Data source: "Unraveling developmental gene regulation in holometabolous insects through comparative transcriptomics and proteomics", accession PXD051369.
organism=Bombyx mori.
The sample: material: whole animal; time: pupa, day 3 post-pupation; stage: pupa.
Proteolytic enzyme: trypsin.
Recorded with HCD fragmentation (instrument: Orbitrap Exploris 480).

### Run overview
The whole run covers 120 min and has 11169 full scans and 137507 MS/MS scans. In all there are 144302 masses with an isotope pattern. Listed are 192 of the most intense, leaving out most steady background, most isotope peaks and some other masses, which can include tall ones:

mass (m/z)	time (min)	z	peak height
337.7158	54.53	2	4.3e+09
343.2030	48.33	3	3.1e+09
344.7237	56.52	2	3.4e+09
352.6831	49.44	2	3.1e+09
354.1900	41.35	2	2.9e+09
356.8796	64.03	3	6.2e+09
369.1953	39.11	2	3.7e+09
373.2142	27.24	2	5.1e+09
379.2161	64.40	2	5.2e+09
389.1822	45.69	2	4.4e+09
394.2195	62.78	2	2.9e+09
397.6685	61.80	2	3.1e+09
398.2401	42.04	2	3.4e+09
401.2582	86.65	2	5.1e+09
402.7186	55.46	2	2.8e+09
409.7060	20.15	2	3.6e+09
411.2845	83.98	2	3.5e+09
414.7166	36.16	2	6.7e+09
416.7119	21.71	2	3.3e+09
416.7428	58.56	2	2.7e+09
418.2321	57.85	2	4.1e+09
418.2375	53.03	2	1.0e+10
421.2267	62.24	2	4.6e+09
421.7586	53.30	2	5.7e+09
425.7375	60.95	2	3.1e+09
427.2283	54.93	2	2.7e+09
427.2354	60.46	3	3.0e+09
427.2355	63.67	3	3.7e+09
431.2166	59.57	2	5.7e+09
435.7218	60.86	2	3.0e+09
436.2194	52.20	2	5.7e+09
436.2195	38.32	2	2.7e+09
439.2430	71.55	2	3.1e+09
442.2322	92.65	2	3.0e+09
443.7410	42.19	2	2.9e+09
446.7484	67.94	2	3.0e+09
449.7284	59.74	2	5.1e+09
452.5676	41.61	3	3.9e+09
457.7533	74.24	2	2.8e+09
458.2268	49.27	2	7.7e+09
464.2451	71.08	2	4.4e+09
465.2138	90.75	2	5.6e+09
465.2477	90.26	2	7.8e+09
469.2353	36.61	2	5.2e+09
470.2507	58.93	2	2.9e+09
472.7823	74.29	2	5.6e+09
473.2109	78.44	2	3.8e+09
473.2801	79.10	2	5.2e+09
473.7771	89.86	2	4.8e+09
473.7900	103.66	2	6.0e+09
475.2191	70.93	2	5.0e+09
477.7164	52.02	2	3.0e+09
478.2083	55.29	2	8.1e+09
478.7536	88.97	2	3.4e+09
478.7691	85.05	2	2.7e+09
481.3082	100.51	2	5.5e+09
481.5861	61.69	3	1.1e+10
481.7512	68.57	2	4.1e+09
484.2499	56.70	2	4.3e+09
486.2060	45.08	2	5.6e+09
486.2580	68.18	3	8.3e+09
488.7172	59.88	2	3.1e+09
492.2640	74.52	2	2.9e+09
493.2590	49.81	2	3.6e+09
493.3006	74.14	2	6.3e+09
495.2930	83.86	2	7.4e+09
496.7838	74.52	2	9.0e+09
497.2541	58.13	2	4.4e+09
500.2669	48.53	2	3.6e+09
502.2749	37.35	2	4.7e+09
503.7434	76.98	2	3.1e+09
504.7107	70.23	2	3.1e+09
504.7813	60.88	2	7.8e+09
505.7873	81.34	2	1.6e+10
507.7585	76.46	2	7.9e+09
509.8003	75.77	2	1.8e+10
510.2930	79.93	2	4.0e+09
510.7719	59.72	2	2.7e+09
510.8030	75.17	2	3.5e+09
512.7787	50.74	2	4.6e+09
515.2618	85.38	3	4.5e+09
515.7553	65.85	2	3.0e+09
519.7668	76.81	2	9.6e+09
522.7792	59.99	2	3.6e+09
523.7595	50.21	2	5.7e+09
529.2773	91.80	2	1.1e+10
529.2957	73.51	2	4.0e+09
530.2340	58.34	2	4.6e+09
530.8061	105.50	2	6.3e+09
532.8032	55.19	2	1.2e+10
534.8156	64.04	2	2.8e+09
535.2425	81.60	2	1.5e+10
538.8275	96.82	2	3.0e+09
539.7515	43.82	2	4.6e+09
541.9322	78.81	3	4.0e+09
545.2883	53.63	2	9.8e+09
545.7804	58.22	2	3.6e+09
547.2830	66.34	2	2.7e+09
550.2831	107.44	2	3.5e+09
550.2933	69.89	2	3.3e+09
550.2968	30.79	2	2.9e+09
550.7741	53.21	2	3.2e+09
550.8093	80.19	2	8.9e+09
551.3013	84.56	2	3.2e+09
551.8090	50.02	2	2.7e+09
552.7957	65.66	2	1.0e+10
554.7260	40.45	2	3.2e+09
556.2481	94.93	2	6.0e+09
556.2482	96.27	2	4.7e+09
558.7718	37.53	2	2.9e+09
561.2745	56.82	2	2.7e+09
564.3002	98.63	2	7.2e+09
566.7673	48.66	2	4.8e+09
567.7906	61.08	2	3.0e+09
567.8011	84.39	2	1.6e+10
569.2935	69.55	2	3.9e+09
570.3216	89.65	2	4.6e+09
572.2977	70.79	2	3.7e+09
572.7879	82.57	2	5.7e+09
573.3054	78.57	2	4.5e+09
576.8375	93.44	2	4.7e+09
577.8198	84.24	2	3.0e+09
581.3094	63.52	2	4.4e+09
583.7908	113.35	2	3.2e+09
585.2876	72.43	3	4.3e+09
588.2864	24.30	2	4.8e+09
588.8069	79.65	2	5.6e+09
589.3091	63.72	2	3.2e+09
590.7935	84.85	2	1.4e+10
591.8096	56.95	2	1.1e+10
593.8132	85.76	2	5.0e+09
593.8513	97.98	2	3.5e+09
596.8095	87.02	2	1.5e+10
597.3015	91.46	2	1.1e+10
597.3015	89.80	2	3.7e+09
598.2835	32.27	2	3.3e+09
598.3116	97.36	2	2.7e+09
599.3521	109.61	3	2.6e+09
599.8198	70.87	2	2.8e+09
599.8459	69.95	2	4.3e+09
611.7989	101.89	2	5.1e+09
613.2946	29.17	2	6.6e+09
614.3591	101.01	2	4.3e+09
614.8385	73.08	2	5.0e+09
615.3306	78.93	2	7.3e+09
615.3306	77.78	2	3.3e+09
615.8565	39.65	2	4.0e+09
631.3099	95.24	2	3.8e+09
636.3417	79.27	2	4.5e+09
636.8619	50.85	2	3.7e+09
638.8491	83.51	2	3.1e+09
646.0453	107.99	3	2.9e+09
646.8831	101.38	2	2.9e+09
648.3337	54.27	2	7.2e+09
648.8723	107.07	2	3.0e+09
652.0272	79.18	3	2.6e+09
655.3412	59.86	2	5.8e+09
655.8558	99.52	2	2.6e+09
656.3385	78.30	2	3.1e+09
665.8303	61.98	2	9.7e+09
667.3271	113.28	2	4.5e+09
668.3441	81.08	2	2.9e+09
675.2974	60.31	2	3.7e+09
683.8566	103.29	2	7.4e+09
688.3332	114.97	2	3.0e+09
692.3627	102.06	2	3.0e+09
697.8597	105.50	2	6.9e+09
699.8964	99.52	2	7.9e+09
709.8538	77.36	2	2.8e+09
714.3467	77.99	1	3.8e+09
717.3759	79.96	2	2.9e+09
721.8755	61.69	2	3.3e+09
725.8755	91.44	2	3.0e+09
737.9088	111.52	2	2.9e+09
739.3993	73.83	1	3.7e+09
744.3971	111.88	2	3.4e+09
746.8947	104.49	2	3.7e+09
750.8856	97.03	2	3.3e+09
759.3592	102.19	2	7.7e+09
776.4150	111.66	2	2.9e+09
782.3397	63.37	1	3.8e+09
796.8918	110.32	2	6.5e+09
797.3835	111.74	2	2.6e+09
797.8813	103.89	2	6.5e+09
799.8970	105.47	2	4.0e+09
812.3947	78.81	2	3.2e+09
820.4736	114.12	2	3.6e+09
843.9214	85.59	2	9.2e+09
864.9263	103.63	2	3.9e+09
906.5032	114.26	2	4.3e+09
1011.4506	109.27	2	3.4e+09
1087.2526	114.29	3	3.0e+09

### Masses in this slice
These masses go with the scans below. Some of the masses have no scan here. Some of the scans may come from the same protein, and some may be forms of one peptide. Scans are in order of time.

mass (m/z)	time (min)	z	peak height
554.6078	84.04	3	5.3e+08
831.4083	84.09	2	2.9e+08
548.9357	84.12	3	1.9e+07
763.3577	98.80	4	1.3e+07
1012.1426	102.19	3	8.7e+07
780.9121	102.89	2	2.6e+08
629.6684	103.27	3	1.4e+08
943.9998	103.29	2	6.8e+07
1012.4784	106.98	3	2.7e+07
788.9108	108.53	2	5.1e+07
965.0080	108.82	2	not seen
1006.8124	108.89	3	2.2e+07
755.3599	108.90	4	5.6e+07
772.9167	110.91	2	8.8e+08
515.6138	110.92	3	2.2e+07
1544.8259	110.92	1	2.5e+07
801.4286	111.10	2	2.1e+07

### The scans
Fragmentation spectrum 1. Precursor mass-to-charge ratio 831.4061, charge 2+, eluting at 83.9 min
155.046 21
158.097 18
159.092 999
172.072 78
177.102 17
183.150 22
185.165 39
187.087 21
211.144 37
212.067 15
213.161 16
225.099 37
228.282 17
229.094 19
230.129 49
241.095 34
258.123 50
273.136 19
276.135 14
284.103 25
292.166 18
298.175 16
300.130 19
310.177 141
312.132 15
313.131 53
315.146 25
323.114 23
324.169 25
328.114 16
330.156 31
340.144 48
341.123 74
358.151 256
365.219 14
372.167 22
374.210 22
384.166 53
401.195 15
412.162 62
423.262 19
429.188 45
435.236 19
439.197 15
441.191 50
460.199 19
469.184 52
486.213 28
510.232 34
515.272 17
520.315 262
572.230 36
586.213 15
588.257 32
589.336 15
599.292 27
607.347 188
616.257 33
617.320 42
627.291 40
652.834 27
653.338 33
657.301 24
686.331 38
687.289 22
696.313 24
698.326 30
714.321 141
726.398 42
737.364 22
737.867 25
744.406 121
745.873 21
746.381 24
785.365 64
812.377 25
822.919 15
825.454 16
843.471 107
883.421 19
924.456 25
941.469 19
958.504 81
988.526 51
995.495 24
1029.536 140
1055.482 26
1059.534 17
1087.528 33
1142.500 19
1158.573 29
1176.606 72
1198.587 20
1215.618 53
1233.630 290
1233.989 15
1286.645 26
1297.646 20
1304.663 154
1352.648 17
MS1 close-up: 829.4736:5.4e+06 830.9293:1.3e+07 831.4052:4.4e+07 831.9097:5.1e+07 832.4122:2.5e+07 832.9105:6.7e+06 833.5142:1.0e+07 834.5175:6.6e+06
What it could be: {"GNWAGFADVHSPLYK": 0.99}
Source protein: chitinase (693039, Q9GQC4)
Peak labels: 310.177 = y2 | 423.262 = y3 | 520.315 = y4 | 607.347 = y5 | 744.406 = y6 | 843.471 = y7 | 958.504 = y8 | 1029.536 = y9 | 515.272 = y9^2 | 1176.606 = y10 | 1233.630 = y11 | 617.320 = y11^2 | 1304.663 = y12 | 652.834 = y12^2 | 745.873 = y13^2 | 172.072 = b2 | 358.151 = b3 | 429.188 = b4 | 486.213 = b5 | 1055.482 = b10 | 1142.500 = b11 | 1352.648 = b13 | 292.166 = y2-H2O | 589.336 = y5-H2O | 726.398 = y6-H2O | 825.454 = y7-H2O | 941.469 = y8-NH3 | 1215.618 = y11-H2O | 1286.645 = y12-H2O | 737.364 = y13-NH3^2 | 155.046 = b2-NH3 | 340.144 = b3-H2O | 341.123 = b3-NH3 | 412.162 = b4-NH3 | 469.184 = b5-NH3 | 616.257 = b6-NH3 | 687.289 = b7-NH3 | 330.156 = a3 | 401.195 = a4 | 183.150 = internal PL-CO | 211.144 = internal PL | 225.099 = internal HS | 230.129 = internal WA-CO | 258.123 = internal WA | 276.135 = internal AGF | 298.175 = internal SPL | 315.146 = internal WAG | 324.169 = internal VHS | 372.167 = internal NWA | 374.210 = internal PLY | 435.236 = internal HSPL | 439.197 = internal DVHS | 159.092 = imm(W) | 653.338 = y12^2 13C | 737.867 = y13-NH3^2 13C | 746.381 = y13^2 13C

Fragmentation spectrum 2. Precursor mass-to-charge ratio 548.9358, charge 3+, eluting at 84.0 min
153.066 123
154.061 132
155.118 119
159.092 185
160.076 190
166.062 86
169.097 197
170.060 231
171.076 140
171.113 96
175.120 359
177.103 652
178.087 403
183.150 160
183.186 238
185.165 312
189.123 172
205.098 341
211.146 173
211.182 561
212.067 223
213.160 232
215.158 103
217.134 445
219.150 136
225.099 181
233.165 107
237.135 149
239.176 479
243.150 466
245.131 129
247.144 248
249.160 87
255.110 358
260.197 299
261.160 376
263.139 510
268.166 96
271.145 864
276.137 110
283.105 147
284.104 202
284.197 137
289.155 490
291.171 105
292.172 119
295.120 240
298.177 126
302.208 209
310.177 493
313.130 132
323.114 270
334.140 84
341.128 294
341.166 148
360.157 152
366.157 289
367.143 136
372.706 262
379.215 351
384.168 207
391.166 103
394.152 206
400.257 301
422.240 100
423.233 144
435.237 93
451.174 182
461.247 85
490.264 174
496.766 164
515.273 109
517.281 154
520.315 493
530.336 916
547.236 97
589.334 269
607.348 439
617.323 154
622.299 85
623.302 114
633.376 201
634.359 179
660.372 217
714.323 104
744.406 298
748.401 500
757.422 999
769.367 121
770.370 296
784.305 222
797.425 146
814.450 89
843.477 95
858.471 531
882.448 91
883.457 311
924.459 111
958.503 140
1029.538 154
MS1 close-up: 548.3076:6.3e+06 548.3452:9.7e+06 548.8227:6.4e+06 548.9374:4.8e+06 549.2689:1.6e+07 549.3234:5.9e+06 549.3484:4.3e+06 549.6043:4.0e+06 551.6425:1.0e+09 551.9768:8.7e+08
What it could be: {"GN(-nh3)WAGFADVHSPLYK": 0.35}
Source protein: chitinase (693039, Q9GQC4), if the peptide is right
Peak labels: 310.177 = y2 | 520.315 = y4 | 607.348 = y5 | 744.406 = y6 | 372.706 = y6^2 | 843.477 = y7 | 422.240 = y7^2 | 958.503 = y8 | 1029.538 = y9 | 515.273 = y9^2 | 617.323 = y11^2 | 341.128 = b3 | 589.334 = y5-H2O | 323.114 = b3-H2O | 394.152 = b4-H2O | 451.174 = b5-H2O | 784.305 = b8-H2O | 313.130 = a3 | 159.092 = imm(W)

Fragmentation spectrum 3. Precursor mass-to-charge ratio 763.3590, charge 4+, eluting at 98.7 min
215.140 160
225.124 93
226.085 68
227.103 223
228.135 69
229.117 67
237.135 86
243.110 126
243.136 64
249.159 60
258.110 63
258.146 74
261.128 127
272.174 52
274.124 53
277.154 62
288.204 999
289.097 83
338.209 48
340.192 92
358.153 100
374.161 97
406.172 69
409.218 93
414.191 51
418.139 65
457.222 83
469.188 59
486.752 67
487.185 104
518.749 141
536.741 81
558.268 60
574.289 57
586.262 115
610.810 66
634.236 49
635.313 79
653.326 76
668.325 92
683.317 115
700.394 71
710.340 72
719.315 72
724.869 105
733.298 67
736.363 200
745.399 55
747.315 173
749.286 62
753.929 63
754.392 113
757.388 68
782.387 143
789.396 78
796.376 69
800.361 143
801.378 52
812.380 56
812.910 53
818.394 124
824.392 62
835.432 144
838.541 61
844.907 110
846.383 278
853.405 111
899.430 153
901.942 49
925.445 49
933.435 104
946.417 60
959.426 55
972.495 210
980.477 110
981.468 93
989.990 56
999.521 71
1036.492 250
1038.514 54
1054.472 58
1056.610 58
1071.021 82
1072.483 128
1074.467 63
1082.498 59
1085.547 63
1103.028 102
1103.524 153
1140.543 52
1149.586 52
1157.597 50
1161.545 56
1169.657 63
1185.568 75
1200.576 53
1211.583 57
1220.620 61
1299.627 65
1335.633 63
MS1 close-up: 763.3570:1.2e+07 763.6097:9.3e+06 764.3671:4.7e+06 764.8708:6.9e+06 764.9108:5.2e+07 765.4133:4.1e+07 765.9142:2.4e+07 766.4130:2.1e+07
What it could be: {"LM(ox)EGYHVPELC(cam)QELDAIHVM(ox)SYDLR": 0.99}
Source protein: chitinase (693039, Q9GQC4)
Peak labels: 288.204 = y2 | 653.326 = y5 | 800.361 = y6 | 899.430 = y7 | 1036.492 = y8 | 518.749 = y8^2 | 1149.586 = y9 | 1220.620 = y10 | 610.810 = y10^2 | 1335.633 = y11 | 668.325 = y11^2 | 724.869 = y12^2 | 789.396 = y13^2 | 853.405 = y14^2 | 933.435 = y15^2 | 989.990 = y16^2 | 1103.028 = y18^2 | 261.128 = b2 | 747.315 = b6 | 374.161 = b6^2 | 846.383 = b7 | 1072.483 = b9 | 536.741 = b9^2 | 1185.568 = b10 | 959.426 = b24^3 | 635.313 = y5-H2O | 736.363 = y6-CH4SO | 835.432 = y7-CH4SO | 972.495 = y8-CH4SO | 486.752 = y8-CH4SO^2 | 757.388 = y13-CH4SO^2 | 844.907 = y14-NH3^2 | 981.468 = y16-NH3^2 | 1071.021 = y18-CH4SO^2 | 683.317 = b6-CH4SO | 782.387 = b7-CH4SO | 719.315 = a6 | 818.394 = a7 | 215.140 = internal EL-CO | 225.124 = internal EL-H2O | 227.103 = internal PE | 229.117 = internal LD | 237.135 = internal HV | 243.136 = internal EL | 258.110 = internal QE | 274.124 = internal LC(cam) | 289.097 = internal C(cam)Q | 358.153 = internal GYH | 418.139 = internal C(cam)QE | 457.222 = internal GYHV | 1103.524 = y18^2 13C

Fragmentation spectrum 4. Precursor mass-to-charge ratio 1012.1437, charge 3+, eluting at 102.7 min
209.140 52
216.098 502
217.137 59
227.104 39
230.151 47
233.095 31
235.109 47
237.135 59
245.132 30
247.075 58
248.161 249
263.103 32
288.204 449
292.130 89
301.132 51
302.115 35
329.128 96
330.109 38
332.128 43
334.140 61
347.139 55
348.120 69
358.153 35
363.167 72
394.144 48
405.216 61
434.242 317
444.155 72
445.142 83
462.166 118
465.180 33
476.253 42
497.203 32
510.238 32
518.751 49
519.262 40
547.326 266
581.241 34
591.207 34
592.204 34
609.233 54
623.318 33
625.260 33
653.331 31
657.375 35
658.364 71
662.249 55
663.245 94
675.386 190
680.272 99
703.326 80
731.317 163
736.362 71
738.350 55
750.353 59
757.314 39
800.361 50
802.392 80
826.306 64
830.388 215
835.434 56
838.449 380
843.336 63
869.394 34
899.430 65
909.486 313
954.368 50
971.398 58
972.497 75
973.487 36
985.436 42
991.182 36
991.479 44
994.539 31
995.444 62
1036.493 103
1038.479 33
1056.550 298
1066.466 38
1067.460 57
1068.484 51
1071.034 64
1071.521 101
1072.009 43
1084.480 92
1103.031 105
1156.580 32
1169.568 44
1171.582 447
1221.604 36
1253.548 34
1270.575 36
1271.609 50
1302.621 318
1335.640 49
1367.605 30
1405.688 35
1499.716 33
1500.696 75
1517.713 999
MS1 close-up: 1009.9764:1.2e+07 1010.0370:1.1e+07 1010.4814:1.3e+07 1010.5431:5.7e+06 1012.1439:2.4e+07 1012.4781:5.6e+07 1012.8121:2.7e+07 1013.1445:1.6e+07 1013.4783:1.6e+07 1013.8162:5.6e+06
Relative to scan 3, this peptide measures about 16.00 Da lighter. The peaks in common include scan 3's y2, y5, y6, y7, y8, y8^2, y11 and y18^2. Shifted by that mass: that scan's b2 to 245.132, b6 to 731.317, b7 to 830.388, b10 to 1169.568.
What it could be: {"LMEGYHVPELC(cam)QELDAIHVM(ox)SYDLR": 0.90}
Source protein: chitinase (693039, Q9GQC4)
Peak labels: 288.204 = y2 | 653.331 = y5 | 800.361 = y6 | 899.430 = y7 | 1036.493 = y8 | 518.751 = y8^2 | 1335.640 = y11 | 1103.031 = y18^2 | 1302.621 = y21^2 | 245.132 = b2 | 731.317 = b6 | 830.388 = b7 | 1169.568 = b10 | 736.362 = y6-CH4SO | 835.434 = y7-CH4SO | 972.497 = y8-CH4SO | 510.238 = y8-NH3^2 | 1038.479 = b9-H2O | 217.137 = a2 | 703.326 = a6 | 802.392 = a7 | 1517.713 = parent^2

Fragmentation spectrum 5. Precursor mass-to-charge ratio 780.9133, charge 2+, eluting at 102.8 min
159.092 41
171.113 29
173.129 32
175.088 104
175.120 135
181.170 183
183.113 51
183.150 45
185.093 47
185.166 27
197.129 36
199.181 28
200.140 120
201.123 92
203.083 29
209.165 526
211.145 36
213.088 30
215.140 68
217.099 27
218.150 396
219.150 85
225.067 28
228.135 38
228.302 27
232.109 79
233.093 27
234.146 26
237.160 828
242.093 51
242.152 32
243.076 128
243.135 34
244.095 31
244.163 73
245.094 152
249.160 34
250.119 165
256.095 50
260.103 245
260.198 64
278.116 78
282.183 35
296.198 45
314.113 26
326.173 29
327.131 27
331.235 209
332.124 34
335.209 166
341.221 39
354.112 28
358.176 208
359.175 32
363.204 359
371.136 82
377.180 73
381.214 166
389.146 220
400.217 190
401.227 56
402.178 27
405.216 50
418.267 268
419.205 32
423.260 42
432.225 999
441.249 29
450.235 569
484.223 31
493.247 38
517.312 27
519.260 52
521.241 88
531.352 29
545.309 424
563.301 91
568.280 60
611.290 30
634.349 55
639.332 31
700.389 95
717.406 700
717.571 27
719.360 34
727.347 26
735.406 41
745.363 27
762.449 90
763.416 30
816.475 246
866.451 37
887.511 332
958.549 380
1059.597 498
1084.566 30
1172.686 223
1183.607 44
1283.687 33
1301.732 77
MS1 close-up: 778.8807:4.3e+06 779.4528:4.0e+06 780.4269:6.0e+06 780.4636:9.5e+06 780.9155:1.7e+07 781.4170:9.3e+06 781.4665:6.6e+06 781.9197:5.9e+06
What it could be: {"GW(ox)ELTAAVPLANFR": 0.75}
Source protein: chitinase (693039, Q9GQC4), if the peptide is right
Peak labels: 175.120 = y1 | 717.406 = y6 | 816.475 = y7 | 887.511 = y8 | 958.549 = y9 | 1059.597 = y10 | 1172.686 = y11 | 1301.732 = y12 | 260.103 = b2 | 389.146 = b3 | 419.205 = y3-NH3 | 242.093 = b2-H2O | 371.136 = b3-H2O | 484.223 = b4-H2O | 727.347 = b7-H2O | 232.109 = a2 | 242.152 = internal AAV | 282.183 = internal PLA | 159.092 = imm(W)

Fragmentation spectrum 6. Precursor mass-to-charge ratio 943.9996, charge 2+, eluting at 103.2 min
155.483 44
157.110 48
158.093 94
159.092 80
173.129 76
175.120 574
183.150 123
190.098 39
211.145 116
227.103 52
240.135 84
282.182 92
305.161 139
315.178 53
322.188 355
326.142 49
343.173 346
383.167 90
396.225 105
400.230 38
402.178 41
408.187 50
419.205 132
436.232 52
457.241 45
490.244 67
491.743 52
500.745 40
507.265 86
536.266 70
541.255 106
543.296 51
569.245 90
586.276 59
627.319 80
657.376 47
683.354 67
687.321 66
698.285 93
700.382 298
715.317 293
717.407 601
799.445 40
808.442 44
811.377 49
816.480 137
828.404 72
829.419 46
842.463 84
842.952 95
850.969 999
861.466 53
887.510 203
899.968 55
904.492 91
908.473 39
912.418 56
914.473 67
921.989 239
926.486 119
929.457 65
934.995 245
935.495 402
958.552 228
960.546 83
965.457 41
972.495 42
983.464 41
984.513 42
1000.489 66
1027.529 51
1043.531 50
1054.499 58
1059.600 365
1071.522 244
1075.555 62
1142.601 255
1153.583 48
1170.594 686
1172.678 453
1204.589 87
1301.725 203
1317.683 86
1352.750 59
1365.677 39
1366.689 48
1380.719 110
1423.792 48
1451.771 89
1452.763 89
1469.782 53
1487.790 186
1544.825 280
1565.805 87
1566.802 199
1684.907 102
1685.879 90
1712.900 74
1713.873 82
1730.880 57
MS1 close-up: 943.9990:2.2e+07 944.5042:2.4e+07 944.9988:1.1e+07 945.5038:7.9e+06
What it could be: {"ADRGWELTAAVPLANFR": 0.99}
Source protein: chitinase (693039, Q9GQC4)
Peak labels: 175.120 = y1 | 322.188 = y2 | 436.232 = y3 | 507.265 = y4 | 717.407 = y6 | 816.480 = y7 | 887.510 = y8 | 958.552 = y9 | 1059.600 = y10 | 1172.678 = y11 | 1301.725 = y12 | 1487.790 = y13 | 1544.825 = y14 | 850.969 = y15^2 | 908.473 = y16^2 | 343.173 = b3 | 586.276 = b5 | 715.317 = b6 | 828.404 = b7 | 929.457 = b8 | 1000.489 = b9 | 500.745 = b9^2 | 1071.522 = b10 | 536.266 = b10^2 | 1170.594 = b11 | 1380.719 = b13 | 1451.771 = b14 | 1565.805 = b15 | 1712.900 = b16 | 157.110 = y1-H2O | 158.093 = y1-NH3 | 305.161 = y2-NH3 | 419.205 = y3-NH3 | 490.244 = y4-NH3 | 700.382 = y6-NH3 | 799.445 = y7-NH3 | 1469.782 = y13-H2O | 842.463 = y15-NH3^2 | 899.968 = y16-NH3^2 | 383.167 = b4-NH3 | 569.245 = b5-NH3 | 698.285 = b6-NH3 | 811.377 = b7-NH3 | 912.418 = b8-NH3 | 983.464 = b9-NH3 | 491.743 = b9-H2O^2 | 1054.499 = b10-NH3 | 315.178 = a3 | 687.321 = a6 | 972.495 = a9 | 1043.531 = a10 | 1142.601 = a11 | 934.995 = parent-H2O^2 | 935.495 = parent-NH3^2 | 183.150 = internal PL-CO | 211.145 = internal PL | 282.182 = internal PLA | 396.225 = internal PLAN | 543.296 = internal PLANF | 159.092 = imm(W) | 1452.763 = b14 13C

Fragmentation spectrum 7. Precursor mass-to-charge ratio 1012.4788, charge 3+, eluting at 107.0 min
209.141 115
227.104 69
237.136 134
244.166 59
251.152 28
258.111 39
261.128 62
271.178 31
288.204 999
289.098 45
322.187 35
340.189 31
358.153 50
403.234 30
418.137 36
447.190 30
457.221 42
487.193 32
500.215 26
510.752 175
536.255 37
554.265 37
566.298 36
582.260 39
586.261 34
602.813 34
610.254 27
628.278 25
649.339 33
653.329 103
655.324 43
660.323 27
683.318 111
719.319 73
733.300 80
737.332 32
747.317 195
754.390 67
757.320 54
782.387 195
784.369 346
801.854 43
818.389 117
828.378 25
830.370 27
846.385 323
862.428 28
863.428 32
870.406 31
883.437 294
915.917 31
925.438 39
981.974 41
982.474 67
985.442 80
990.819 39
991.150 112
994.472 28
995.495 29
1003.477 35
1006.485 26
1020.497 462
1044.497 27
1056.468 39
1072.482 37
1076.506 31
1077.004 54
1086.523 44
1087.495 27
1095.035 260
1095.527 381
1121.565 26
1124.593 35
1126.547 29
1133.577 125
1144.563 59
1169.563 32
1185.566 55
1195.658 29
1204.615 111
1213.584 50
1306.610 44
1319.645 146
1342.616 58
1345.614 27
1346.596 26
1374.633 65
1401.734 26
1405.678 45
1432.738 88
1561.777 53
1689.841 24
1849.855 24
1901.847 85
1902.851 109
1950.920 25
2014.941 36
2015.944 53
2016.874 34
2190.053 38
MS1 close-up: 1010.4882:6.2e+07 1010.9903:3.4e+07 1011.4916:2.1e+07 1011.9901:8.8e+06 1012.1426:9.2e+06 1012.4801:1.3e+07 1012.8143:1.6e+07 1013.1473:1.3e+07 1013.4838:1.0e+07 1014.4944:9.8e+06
What it could be: {"LM(ox)EGYHVPELC(cam)QELDAIHVMSYDLR with an M+1 precursor": 0.99}
Source protein: chitinase (693039, Q9GQC4)
Peak labels: 288.204 = y2 | 403.234 = y3 | 566.298 = y4 | 653.329 = y5 | 784.369 = y6 | 883.437 = y7 | 1020.497 = y8 | 510.752 = y8^2 | 1133.577 = y9 | 1204.615 = y10 | 602.813 = y10^2 | 1319.645 = y11 | 660.323 = y11^2 | 1432.738 = y12 | 1561.777 = y13 | 1689.841 = y14 | 1849.855 = y15 | 925.438 = y15^2 | 981.974 = y16^2 | 1095.035 = y18^2 | 1144.563 = y19^2 | 261.128 = b2 | 447.190 = b4 | 610.254 = b5 | 747.317 = b6 | 846.385 = b7 | 1072.482 = b9 | 1185.566 = b10 | 737.332 = b12^2 | 801.854 = b13^2 | 915.917 = b15^2 | 1901.847 = b16 | 2014.941 = b17 | 1076.506 = b18^2 | 271.178 = y2-NH3 | 1003.477 = y8-NH3 | 1086.523 = y18-NH3^2 | 683.318 = b6-CH4SO | 782.387 = b7-CH4SO | 828.378 = b7-H2O | 1121.565 = b10-CH4SO | 582.260 = a5 | 719.319 = a6 | 818.389 = a7 | 990.819 = parent-CH4SO^3 | 209.141 = internal HV-CO | 227.104 = internal PE | 237.136 = internal HV | 251.152 = internal IH | 258.111 = internal QE | 289.098 = internal C(cam)Q | 322.187 = internal AIH | 340.189 = internal PEL | 358.153 = internal GYH | 457.221 = internal GYHV | 487.193 = internal EGYH | 628.278 = internal PELC(cam)Q | 757.320 = internal PELC(cam)QE | 982.474 = y16^2 13C | 991.150 = parent-CH4SO^3 13C | 1077.004 = b18^2 13C | 1902.851 = b16 13C | 2015.944 = b17 13C

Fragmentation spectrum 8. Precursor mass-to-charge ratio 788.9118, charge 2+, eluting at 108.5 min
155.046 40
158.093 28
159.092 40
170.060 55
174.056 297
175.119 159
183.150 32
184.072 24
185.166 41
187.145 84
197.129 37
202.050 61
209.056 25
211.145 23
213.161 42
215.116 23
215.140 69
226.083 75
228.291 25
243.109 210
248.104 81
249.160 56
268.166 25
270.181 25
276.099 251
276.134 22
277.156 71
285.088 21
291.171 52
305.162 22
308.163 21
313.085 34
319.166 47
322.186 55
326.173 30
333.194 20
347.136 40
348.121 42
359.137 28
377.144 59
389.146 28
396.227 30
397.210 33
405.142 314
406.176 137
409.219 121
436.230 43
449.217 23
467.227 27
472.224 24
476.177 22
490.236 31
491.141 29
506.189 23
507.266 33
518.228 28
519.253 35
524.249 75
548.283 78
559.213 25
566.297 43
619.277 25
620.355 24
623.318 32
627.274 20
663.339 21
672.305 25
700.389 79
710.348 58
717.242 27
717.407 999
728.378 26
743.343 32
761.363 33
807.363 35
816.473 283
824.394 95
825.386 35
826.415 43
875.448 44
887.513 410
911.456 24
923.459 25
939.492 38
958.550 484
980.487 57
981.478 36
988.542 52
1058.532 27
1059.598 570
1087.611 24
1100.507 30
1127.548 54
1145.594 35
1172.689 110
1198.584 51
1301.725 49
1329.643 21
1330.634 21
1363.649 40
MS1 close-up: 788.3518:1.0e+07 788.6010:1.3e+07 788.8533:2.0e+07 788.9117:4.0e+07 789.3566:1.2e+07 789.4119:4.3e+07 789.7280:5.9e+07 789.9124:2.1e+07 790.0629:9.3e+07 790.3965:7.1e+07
Compared with scan 6, the neutral mass is about 310.18 Da lighter. The peaks in common include that scan's y4, y6, y7, y8, y9, y10, y11 and y12. Moved by the same mass: scan 6's b5 to 276.099 (b2 here), b6 to 405.142 (b3 here), b7 to 518.228 (b4 here), b8 to 619.277 (b5 here).
What it could be: {"GW(diox)ELTAAVPLANFR": 0.90}
Source protein: chitinase (693039, Q9GQC4)
Peak labels: 175.119 = y1 | 322.186 = y2 | 436.230 = y3 | 507.266 = y4 | 620.355 = y5 | 717.407 = y6 | 816.473 = y7 | 887.513 = y8 | 958.550 = y9 | 1059.598 = y10 | 1172.689 = y11 | 1301.725 = y12 | 276.099 = b2 | 405.142 = b3 | 518.228 = b4 | 619.277 = b5 | 158.093 = y1-NH3 | 305.162 = y2-NH3 | 490.236 = y4-NH3 | 700.389 = y6-NH3 | 672.305 = b6-H2O | 743.343 = b7-H2O | 248.104 = a2 | 377.144 = a3 | 183.150 = internal PL-CO | 187.145 = internal LT-CO | 197.129 = internal VP | 211.145 = internal PL | 215.140 = internal LT | 268.166 = internal AVP | 348.121 = internal W(diox)E | 396.227 = internal PLAN | 159.092 = imm(W)

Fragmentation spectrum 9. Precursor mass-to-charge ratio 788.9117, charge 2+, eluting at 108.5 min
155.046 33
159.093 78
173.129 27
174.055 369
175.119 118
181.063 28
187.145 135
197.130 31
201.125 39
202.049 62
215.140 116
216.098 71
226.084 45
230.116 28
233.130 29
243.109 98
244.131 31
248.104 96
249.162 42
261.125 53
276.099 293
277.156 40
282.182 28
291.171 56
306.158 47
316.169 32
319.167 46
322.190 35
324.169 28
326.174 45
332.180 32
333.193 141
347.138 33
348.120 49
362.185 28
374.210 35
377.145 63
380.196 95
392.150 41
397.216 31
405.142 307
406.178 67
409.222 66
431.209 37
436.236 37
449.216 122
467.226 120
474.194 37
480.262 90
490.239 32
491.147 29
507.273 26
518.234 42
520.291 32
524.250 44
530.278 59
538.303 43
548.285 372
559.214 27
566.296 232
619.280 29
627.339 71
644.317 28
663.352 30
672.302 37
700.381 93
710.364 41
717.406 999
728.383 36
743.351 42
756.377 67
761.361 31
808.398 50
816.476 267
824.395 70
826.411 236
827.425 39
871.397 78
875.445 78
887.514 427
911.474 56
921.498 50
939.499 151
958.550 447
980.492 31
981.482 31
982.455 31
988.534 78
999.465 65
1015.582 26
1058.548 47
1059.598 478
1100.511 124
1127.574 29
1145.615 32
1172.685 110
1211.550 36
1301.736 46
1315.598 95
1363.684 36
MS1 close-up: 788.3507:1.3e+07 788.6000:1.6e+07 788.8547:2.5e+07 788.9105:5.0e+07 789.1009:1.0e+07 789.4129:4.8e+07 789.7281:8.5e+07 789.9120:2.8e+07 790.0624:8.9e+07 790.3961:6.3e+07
Same precursor as scan 8 and at about the same time. Shared peaks include scan 8's y4, y6, y7, y8, y9, y10, y11 and y12.
What it could be: {"GW(diox)ELTAAVPLANFR": 0.90}
Source protein: chitinase (693039, Q9GQC4)
Peak labels: 175.119 = y1 | 322.190 = y2 | 436.236 = y3 | 507.273 = y4 | 717.406 = y6 | 816.476 = y7 | 887.514 = y8 | 958.550 = y9 | 1059.598 = y10 | 1172.685 = y11 | 1301.736 = y12 | 276.099 = b2 | 405.142 = b3 | 518.234 = b4 | 619.280 = b5 | 761.361 = b7 | 490.239 = y4-NH3 | 700.381 = y6-NH3 | 672.302 = b6-H2O | 248.104 = a2 | 377.145 = a3 | 187.145 = internal LT-CO | 197.130 = internal VP | 215.140 = internal LT | 244.131 = internal TAA | 282.182 = internal PLA | 348.120 = internal W(diox)E | 159.093 = imm(W)

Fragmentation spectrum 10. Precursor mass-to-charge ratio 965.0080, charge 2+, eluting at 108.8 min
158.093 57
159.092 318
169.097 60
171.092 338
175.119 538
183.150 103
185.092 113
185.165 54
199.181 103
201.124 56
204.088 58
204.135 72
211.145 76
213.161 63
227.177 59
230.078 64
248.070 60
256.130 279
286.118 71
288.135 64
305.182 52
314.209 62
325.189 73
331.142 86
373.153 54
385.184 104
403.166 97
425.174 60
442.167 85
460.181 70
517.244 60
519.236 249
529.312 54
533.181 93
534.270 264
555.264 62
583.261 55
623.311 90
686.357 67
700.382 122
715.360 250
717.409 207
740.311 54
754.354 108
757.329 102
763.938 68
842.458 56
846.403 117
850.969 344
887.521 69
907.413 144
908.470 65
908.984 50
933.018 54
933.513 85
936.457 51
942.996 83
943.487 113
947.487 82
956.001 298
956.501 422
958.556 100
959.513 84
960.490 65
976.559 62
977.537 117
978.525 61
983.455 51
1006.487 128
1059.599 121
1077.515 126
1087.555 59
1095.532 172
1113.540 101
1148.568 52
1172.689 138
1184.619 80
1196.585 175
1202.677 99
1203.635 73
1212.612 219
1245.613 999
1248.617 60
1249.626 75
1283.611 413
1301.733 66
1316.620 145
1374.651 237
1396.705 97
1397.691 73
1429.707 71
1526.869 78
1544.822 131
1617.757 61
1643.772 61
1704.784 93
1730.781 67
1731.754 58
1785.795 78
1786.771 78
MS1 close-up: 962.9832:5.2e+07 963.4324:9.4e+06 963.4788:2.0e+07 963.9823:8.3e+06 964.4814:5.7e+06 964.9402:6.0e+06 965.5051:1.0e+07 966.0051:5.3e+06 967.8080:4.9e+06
Compared with scan 6, the neutral mass is about 42.02 Da heavier. The peaks in common include scan 6's y8, y9, y10, y11, y12, y14, y15^2 and y16^2. Moved by the same mass: that scan's b3 to 385.184, b6 to 757.329, b10 to 1113.540, b11 to 1212.612.
What it could be: {"(ac)-ADRGWELTAAVPLANFR": 0.85}
Source protein: chitinase (693039, Q9GQC4)
Peak labels: 175.119 = y1 | 717.409 = y6 | 887.521 = y8 | 958.556 = y9 | 1059.599 = y10 | 1172.689 = y11 | 1301.733 = y12 | 1544.822 = y14 | 850.969 = y15^2 | 908.470 = y16^2 | 385.184 = b3 | 757.329 = b6 | 1113.540 = b10 | 1212.612 = b11 | 158.093 = y1-NH3 | 700.382 = y6-NH3 | 842.458 = y15-NH3^2 | 425.174 = b4-NH3 | 740.311 = b6-NH3 | 1095.532 = b10-H2O | 1184.619 = a11 | 956.001 = parent-H2O^2 | 956.501 = parent-NH3^2 | 373.153 = internal GWE | 159.092 = imm(W)

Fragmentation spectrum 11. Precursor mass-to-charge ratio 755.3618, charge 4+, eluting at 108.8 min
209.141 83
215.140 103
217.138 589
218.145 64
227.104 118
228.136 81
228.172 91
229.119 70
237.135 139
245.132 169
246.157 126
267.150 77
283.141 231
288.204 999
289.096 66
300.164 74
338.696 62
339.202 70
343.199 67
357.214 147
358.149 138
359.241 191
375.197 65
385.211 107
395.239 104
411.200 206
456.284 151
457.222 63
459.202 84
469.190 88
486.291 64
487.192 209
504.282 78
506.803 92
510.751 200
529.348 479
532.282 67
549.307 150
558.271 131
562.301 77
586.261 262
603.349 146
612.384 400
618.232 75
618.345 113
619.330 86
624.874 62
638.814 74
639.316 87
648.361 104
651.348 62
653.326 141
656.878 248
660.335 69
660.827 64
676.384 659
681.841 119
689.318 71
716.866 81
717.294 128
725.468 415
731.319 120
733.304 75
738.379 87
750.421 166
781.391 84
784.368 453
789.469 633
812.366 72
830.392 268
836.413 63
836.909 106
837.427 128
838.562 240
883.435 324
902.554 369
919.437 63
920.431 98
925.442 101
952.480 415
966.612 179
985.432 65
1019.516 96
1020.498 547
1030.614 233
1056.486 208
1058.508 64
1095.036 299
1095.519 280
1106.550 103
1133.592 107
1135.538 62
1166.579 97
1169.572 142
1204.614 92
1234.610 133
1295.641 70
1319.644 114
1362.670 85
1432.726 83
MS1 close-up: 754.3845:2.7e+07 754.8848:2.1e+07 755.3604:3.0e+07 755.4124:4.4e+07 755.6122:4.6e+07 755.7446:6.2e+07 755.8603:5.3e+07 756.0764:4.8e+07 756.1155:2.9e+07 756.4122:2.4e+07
Against scan 4, this peptide measures about 15.99 Da lighter. The peaks in common include that scan's b2, b6, b7, b10, y2 and y5. Shifted by that mass, divided by the ion's charge: that scan's y6 to 784.368, y7 to 883.435, y8 to 1020.498, y8^2 to 510.751, y11 to 1319.644.
What it could be: {"LMEGYHVPELC(cam)QELDAIHVMSYDLR": 0.99}
Source protein: chitinase (693039, Q9GQC4)
Peak labels: 288.204 = y2 | 653.326 = y5 | 784.368 = y6 | 883.435 = y7 | 1020.498 = y8 | 510.751 = y8^2 | 1133.592 = y9 | 1204.614 = y10 | 1319.644 = y11 | 660.335 = y11^2 | 1432.726 = y12 | 716.866 = y12^2 | 781.391 = y13^2 | 925.442 = y15^2 | 1095.036 = y18^2 | 245.132 = b2 | 731.319 = b6 | 830.392 = b7 | 1056.486 = b9 | 1169.572 = b10 | 836.413 = y14-H2O^2 | 836.909 = y14-NH3^2 | 217.138 = a2 | 358.149 = internal GYH | 457.222 = internal GYHV | 487.192 = internal EGYH
Likely also present: VKEVFFSDPGQQLIM(ox)GIIAR (3+, m/z 755.41): 228.172 = b2 | 246.157 = y2 | 357.214 = b3 | 359.241 = y3 | 456.284 = b4 | 529.348 = y5 | 603.349 = b5 | 676.384 = y6 | 750.421 = b6 | 789.469 = y7 | 902.554 = y8 | 952.480 = b8 | 1030.614 = y9 | 1106.550 = b10 | 1234.610 = b11 | 1362.670 = b12

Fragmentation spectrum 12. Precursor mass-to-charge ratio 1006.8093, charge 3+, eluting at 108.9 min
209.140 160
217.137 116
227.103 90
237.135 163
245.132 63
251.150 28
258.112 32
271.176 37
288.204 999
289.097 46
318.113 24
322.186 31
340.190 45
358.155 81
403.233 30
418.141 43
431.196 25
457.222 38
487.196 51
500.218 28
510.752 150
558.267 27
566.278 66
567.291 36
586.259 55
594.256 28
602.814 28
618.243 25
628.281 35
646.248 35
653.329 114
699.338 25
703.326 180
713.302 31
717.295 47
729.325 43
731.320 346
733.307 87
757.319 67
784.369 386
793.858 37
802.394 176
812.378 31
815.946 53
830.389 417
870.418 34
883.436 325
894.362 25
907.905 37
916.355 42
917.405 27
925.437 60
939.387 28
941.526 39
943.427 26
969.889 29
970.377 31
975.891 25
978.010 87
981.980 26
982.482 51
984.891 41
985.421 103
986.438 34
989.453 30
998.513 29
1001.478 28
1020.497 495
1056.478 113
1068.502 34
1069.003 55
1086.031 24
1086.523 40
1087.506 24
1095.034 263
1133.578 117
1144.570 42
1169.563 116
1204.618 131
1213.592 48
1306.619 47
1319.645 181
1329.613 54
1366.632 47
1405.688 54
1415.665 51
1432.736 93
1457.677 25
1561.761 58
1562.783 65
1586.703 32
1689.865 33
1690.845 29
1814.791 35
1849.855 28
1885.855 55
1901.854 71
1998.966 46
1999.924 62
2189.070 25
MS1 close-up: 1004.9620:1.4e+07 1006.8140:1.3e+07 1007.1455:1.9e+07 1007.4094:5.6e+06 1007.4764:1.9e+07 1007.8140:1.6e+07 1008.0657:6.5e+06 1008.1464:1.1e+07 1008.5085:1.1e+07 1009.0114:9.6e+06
The same neutral mass as scan 11, at another charge and at about the same time. The peaks in common include that scan's y8, y8^2, y9, y10, y11, y12, y15^2 and y18^2.
What it could be: {"LMEGYHVPELC(cam)QELDAIHVMSYDLR": 0.99}
Source protein: chitinase (693039, Q9GQC4)
Peak labels: 288.204 = y2 | 403.233 = y3 | 653.329 = y5 | 784.369 = y6 | 883.436 = y7 | 1020.497 = y8 | 510.752 = y8^2 | 1133.578 = y9 | 567.291 = y9^2 | 1204.618 = y10 | 602.814 = y10^2 | 1319.645 = y11 | 1432.736 = y12 | 1561.761 = y13 | 1849.855 = y15 | 925.437 = y15^2 | 981.980 = y16^2 | 2189.070 = y18 | 1095.034 = y18^2 | 1144.570 = y19^2 | 245.132 = b2 | 431.196 = b4 | 594.256 = b5 | 731.320 = b6 | 830.389 = b7 | 1056.478 = b9 | 1169.563 = b10 | 1329.613 = b11 | 1457.677 = b12 | 729.325 = b12^2 | 1586.703 = b13 | 793.858 = b13^2 | 1814.791 = b15 | 907.905 = b15^2 | 1885.855 = b16 | 943.427 = b16^2 | 1998.966 = b17 | 1068.502 = b18^2 | 271.176 = y2-NH3 | 1086.031 = y18-H2O^2 | 1086.523 = y18-NH3^2 | 713.302 = b6-H2O | 812.378 = b7-H2O | 217.137 = a2 | 703.326 = a6 | 802.394 = a7 | 209.140 = internal HV-CO | 227.103 = internal PE | 237.135 = internal HV | 251.150 = internal IH | 258.112 = internal QE | 289.097 = internal C(cam)Q | 318.113 = internal MEG | 322.186 = internal AIH | 340.190 = internal PEL | 358.155 = internal GYH | 418.141 = internal C(cam)QE | 457.222 = internal GYHV | 487.196 = internal EGYH | 500.218 = internal PELC(cam) | 628.281 = internal PELC(cam)Q | 757.319 = internal PELC(cam)QE | 982.482 = y16^2 13C | 1069.003 = b18^2 13C

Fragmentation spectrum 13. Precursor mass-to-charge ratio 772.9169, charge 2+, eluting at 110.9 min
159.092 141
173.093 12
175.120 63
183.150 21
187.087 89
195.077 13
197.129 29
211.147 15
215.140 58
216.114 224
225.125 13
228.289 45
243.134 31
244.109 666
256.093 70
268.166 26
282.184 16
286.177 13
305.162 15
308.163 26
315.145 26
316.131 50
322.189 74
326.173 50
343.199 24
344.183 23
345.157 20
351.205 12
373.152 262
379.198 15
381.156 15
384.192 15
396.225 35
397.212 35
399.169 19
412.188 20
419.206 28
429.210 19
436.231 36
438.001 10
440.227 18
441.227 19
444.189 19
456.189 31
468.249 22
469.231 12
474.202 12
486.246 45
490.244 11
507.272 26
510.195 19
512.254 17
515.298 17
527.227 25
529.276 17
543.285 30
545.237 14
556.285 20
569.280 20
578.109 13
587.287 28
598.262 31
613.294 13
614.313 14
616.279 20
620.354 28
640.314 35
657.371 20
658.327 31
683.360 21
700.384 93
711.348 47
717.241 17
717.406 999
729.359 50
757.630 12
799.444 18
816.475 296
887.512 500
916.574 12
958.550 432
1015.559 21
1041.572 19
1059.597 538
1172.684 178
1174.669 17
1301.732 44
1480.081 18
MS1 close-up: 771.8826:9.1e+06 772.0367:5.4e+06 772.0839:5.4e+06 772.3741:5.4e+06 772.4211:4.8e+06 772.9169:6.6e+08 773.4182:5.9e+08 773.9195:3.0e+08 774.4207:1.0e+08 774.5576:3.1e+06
Against scan 9, this peptide measures about 31.99 Da lighter. Recurring here: scan 9's y4, y6, y7, y8, y9, y10, y11 and y12. Moved by the same mass: that scan's b2 to 244.109, b3 to 373.152, b5 to 587.287, b7 to 729.359.
What it could be: {"GWELTAAVPLANFR": 0.99}
Source protein: chitinase (693039, Q9GQC4)
Peak labels: 175.120 = y1 | 322.189 = y2 | 436.231 = y3 | 507.272 = y4 | 620.354 = y5 | 717.406 = y6 | 816.475 = y7 | 887.512 = y8 | 958.550 = y9 | 1059.597 = y10 | 1172.684 = y11 | 1301.732 = y12 | 244.109 = b2 | 373.152 = b3 | 587.287 = b5 | 658.327 = b6 | 729.359 = b7 | 305.162 = y2-NH3 | 419.206 = y3-NH3 | 490.244 = y4-NH3 | 700.384 = y6-NH3 | 799.444 = y7-NH3 | 569.280 = b5-H2O | 640.314 = b6-H2O | 711.348 = b7-H2O | 216.114 = a2 | 345.157 = a3 | 173.093 = internal TA | 197.129 = internal VP | 215.140 = internal LT | 225.125 = internal EL-H2O | 243.134 = internal EL | 268.166 = internal AVP | 282.184 = internal PLA | 286.177 = internal LTA | 316.131 = internal WE | 326.173 = internal ELT-H2O | 343.199 = internal TAAV | 344.183 = internal ELT | 396.225 = internal PLAN | 159.092 = imm(W)

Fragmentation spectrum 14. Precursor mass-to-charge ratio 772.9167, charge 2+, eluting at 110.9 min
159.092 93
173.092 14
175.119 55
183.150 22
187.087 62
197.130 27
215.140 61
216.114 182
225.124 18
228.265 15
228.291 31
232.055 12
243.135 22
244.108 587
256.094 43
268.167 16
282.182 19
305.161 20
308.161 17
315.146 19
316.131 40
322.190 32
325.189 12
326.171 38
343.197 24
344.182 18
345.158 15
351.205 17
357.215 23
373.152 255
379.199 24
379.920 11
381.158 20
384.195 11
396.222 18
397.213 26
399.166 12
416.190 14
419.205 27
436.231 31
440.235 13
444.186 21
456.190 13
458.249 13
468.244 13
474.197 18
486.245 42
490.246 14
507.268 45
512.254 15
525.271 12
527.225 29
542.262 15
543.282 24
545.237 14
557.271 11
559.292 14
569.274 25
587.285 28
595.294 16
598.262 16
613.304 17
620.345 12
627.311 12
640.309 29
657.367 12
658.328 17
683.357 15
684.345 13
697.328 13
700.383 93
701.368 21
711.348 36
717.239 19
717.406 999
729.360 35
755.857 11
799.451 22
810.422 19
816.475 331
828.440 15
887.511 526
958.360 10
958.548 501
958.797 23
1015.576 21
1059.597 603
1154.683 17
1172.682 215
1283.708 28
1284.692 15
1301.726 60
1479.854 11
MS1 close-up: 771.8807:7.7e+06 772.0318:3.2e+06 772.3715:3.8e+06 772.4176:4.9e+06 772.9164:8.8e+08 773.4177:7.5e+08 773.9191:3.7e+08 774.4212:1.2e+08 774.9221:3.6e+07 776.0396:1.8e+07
Same precursor as scan 13 and at about the same time. The peaks in common include scan 13's y4, y6, y7, y8, y9, y10, y11 and y12.
What it could be: {"GWELTAAVPLANFR": 0.99}
Source protein: chitinase (693039, Q9GQC4)
Peak labels: 175.119 = y1 | 322.190 = y2 | 436.231 = y3 | 507.268 = y4 | 717.406 = y6 | 816.475 = y7 | 887.511 = y8 | 958.548 = y9 | 1059.597 = y10 | 1172.682 = y11 | 1301.726 = y12 | 244.108 = b2 | 373.152 = b3 | 587.285 = b5 | 729.360 = b7 | 305.161 = y2-NH3 | 419.205 = y3-NH3 | 490.246 = y4-NH3 | 700.383 = y6-NH3 | 799.451 = y7-NH3 | 1283.708 = y12-H2O | 1284.692 = y12-NH3 | 569.274 = b5-H2O | 640.309 = b6-H2O | 711.348 = b7-H2O | 810.422 = b8-H2O | 216.114 = a2 | 345.158 = a3 | 559.292 = a5 | 701.368 = a7 | 173.092 = internal TA | 197.130 = internal VP | 215.140 = internal LT | 225.124 = internal EL-H2O | 243.135 = internal EL | 268.167 = internal AVP | 282.182 = internal PLA | 316.131 = internal WE | 326.171 = internal ELT-H2O | 343.197 = internal TAAV | 344.182 = internal ELT | 357.215 = internal LTAA | 396.222 = internal PLAN | 159.092 = imm(W)

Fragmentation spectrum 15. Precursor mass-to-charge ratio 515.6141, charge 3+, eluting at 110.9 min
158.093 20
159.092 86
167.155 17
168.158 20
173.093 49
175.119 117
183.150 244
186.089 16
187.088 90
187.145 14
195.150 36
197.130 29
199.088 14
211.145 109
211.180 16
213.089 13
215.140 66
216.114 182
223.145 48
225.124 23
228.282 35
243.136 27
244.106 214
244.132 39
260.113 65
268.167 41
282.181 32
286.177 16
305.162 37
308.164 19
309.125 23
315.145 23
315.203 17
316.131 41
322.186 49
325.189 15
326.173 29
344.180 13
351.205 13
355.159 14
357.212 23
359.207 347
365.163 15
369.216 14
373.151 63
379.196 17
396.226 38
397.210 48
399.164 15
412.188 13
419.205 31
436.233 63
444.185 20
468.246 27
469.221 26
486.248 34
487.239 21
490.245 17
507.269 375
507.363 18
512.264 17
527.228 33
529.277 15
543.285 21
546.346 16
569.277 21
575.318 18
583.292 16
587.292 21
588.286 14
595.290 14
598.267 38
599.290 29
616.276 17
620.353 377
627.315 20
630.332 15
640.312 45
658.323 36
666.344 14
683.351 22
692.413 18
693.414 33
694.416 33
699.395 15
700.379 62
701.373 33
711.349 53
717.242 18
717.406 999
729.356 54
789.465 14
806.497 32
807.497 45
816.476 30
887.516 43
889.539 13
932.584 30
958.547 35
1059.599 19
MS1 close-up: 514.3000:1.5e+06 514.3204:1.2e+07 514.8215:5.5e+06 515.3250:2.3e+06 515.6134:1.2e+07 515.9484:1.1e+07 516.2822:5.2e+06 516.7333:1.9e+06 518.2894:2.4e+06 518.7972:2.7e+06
Same neutral mass as scan 13, in a different charge state and at about the same time. The peaks in common include that scan's y3, y4, y5, y6, y7, y8, y9 and y10.
What it could be: {"GWELTAAVPLANFR": 0.99}
Source protein: chitinase (693039, Q9GQC4)
Peak labels: 175.119 = y1 | 322.186 = y2 | 436.233 = y3 | 507.269 = y4 | 620.353 = y5 | 717.406 = y6 | 359.207 = y6^2 | 816.476 = y7 | 887.516 = y8 | 958.547 = y9 | 1059.599 = y10 | 244.106 = b2 | 373.151 = b3 | 587.292 = b5 | 658.323 = b6 | 729.356 = b7 | 158.093 = y1-NH3 | 305.162 = y2-NH3 | 419.205 = y3-NH3 | 490.245 = y4-NH3 | 700.379 = y6-NH3 | 569.277 = b5-H2O | 640.312 = b6-H2O | 711.349 = b7-H2O | 216.114 = a2 | 173.093 = internal TA | 183.150 = internal PL-CO | 186.089 = internal AN | 187.145 = internal LT-CO | 197.130 = internal VP | 211.145 = internal PL | 215.140 = internal LT | 225.124 = internal EL-H2O | 243.136 = internal EL | 244.132 = internal TAA | 268.167 = internal AVP | 282.181 = internal PLA | 286.177 = internal LTA | 316.131 = internal WE | 326.173 = internal ELT-H2O | 344.180 = internal ELT | 357.212 = internal LTAA | 396.226 = internal PLAN | 159.092 = imm(W)

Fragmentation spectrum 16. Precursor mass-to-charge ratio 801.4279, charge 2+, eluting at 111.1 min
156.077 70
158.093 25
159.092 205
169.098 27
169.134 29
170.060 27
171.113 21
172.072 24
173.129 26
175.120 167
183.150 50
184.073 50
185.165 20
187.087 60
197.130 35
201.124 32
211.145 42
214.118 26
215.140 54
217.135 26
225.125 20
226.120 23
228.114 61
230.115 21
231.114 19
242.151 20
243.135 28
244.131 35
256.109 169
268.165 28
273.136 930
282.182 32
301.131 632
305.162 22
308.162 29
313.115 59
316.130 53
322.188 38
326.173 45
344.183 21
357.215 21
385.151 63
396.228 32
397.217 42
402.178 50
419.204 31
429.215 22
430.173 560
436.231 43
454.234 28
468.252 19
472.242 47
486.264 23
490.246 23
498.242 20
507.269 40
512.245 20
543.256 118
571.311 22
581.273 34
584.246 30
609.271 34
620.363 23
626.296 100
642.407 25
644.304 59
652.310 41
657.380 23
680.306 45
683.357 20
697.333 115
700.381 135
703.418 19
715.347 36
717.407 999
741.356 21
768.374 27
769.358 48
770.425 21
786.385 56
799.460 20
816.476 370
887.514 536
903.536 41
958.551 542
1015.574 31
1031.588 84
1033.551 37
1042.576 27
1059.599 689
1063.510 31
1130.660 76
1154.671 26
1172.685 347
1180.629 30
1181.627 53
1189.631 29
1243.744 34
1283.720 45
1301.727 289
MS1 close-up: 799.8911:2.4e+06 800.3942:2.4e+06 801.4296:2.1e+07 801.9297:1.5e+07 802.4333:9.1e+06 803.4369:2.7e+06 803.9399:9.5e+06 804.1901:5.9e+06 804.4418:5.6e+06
Against scan 15, this peptide measures about 57.02 Da heavier. Recurring here: scan 15's y2, y3, y4, y6, y7, y8, y9 and y10. Shifted by that mass: that scan's b2 to 301.131, b3 to 430.173, b5 to 644.304, b6 to 715.347, b7 to 786.385.
What it could be: {"(cam)-GWELTAAVPLANFR": 0.70}
Source protein: chitinase (693039, Q9GQC4), if the peptide is right
Peak labels: 175.120 = y1 | 322.188 = y2 | 436.231 = y3 | 507.269 = y4 | 717.407 = y6 | 816.476 = y7 | 887.514 = y8 | 958.551 = y9 | 1059.599 = y10 | 1172.685 = y11 | 1301.727 = y12 | 301.131 = b2 | 430.173 = b3 | 543.256 = b4 | 644.304 = b5 | 715.347 = b6 | 786.385 = b7 | 158.093 = y1-NH3 | 305.162 = y2-NH3 | 419.204 = y3-NH3 | 490.246 = y4-NH3 | 700.381 = y6-NH3 | 1042.576 = y10-NH3 | 1154.671 = y11-H2O | 1283.720 = y12-H2O | 626.296 = b5-H2O | 697.333 = b6-H2O | 768.374 = b7-H2O | 273.136 = a2 | 402.178 = a3 | 169.134 = internal VP-CO | 171.113 = internal AV | 183.150 = internal PL-CO | 197.130 = internal VP | 211.145 = internal PL | 215.140 = internal LT | 225.125 = internal EL-H2O | 226.120 = internal TAA-H2O | 242.151 = internal AAV | 243.135 = internal EL | 244.131 = internal TAA | 268.165 = internal AVP | 282.182 = internal PLA | 316.130 = internal WE | 326.173 = internal ELT-H2O | 344.183 = internal ELT | 357.215 = internal LTAA | 396.228 = internal PLAN | 429.215 = internal WEL | 159.092 = imm(W)

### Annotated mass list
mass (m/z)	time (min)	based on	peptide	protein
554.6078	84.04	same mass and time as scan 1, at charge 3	GNWAGFADVHSPLYK	chitinase (Q9GQC4)
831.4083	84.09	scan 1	GNWAGFADVHSPLYK	chitinase (Q9GQC4)
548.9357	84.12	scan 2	GN(-nh3)WAGFADVHSPLYK (only a guess)	chitinase (Q9GQC4), if the peptide is right
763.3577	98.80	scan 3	LM(ox)EGYHVPELC(cam)QELDAIHVM(ox)SYDLR	chitinase (Q9GQC4)
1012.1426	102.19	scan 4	LMEGYHVPELC(cam)QELDAIHVM(ox)SYDLR	chitinase (Q9GQC4)
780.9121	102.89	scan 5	GW(ox)ELTAAVPLANFR (uncertain)	chitinase (Q9GQC4), if the peptide is right
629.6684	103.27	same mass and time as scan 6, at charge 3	ADRGWELTAAVPLANFR	chitinase (Q9GQC4)
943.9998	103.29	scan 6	ADRGWELTAAVPLANFR	chitinase (Q9GQC4)
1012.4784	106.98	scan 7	LM(ox)EGYHVPELC(cam)QELDAIHVMSYDLR with an M+1 precursor	chitinase (Q9GQC4)
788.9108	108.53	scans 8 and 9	GW(diox)ELTAAVPLANFR	chitinase (Q9GQC4)
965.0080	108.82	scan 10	(ac)-ADRGWELTAAVPLANFR	chitinase (Q9GQC4)
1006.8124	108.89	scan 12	LMEGYHVPELC(cam)QELDAIHVMSYDLR	chitinase (Q9GQC4)
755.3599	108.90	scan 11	LMEGYHVPELC(cam)QELDAIHVMSYDLR	chitinase (Q9GQC4)
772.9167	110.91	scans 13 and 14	GWELTAAVPLANFR	chitinase (Q9GQC4)
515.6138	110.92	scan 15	GWELTAAVPLANFR	chitinase (Q9GQC4)
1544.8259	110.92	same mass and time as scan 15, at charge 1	GWELTAAVPLANFR	chitinase (Q9GQC4)
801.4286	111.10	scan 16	(cam)-GWELTAAVPLANFR (uncertain)	chitinase (Q9GQC4), if the peptide is right

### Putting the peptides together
- Scans 1, 3, 4, 6, 7, 8, 9, 10, 11, 12, 13, 14 and 15: 4 peptides of chitinase (693039, Q9GQC4). These scans cover residues 179-235 of its 544 residues. Scans 2, 5 and 16 may belong here too.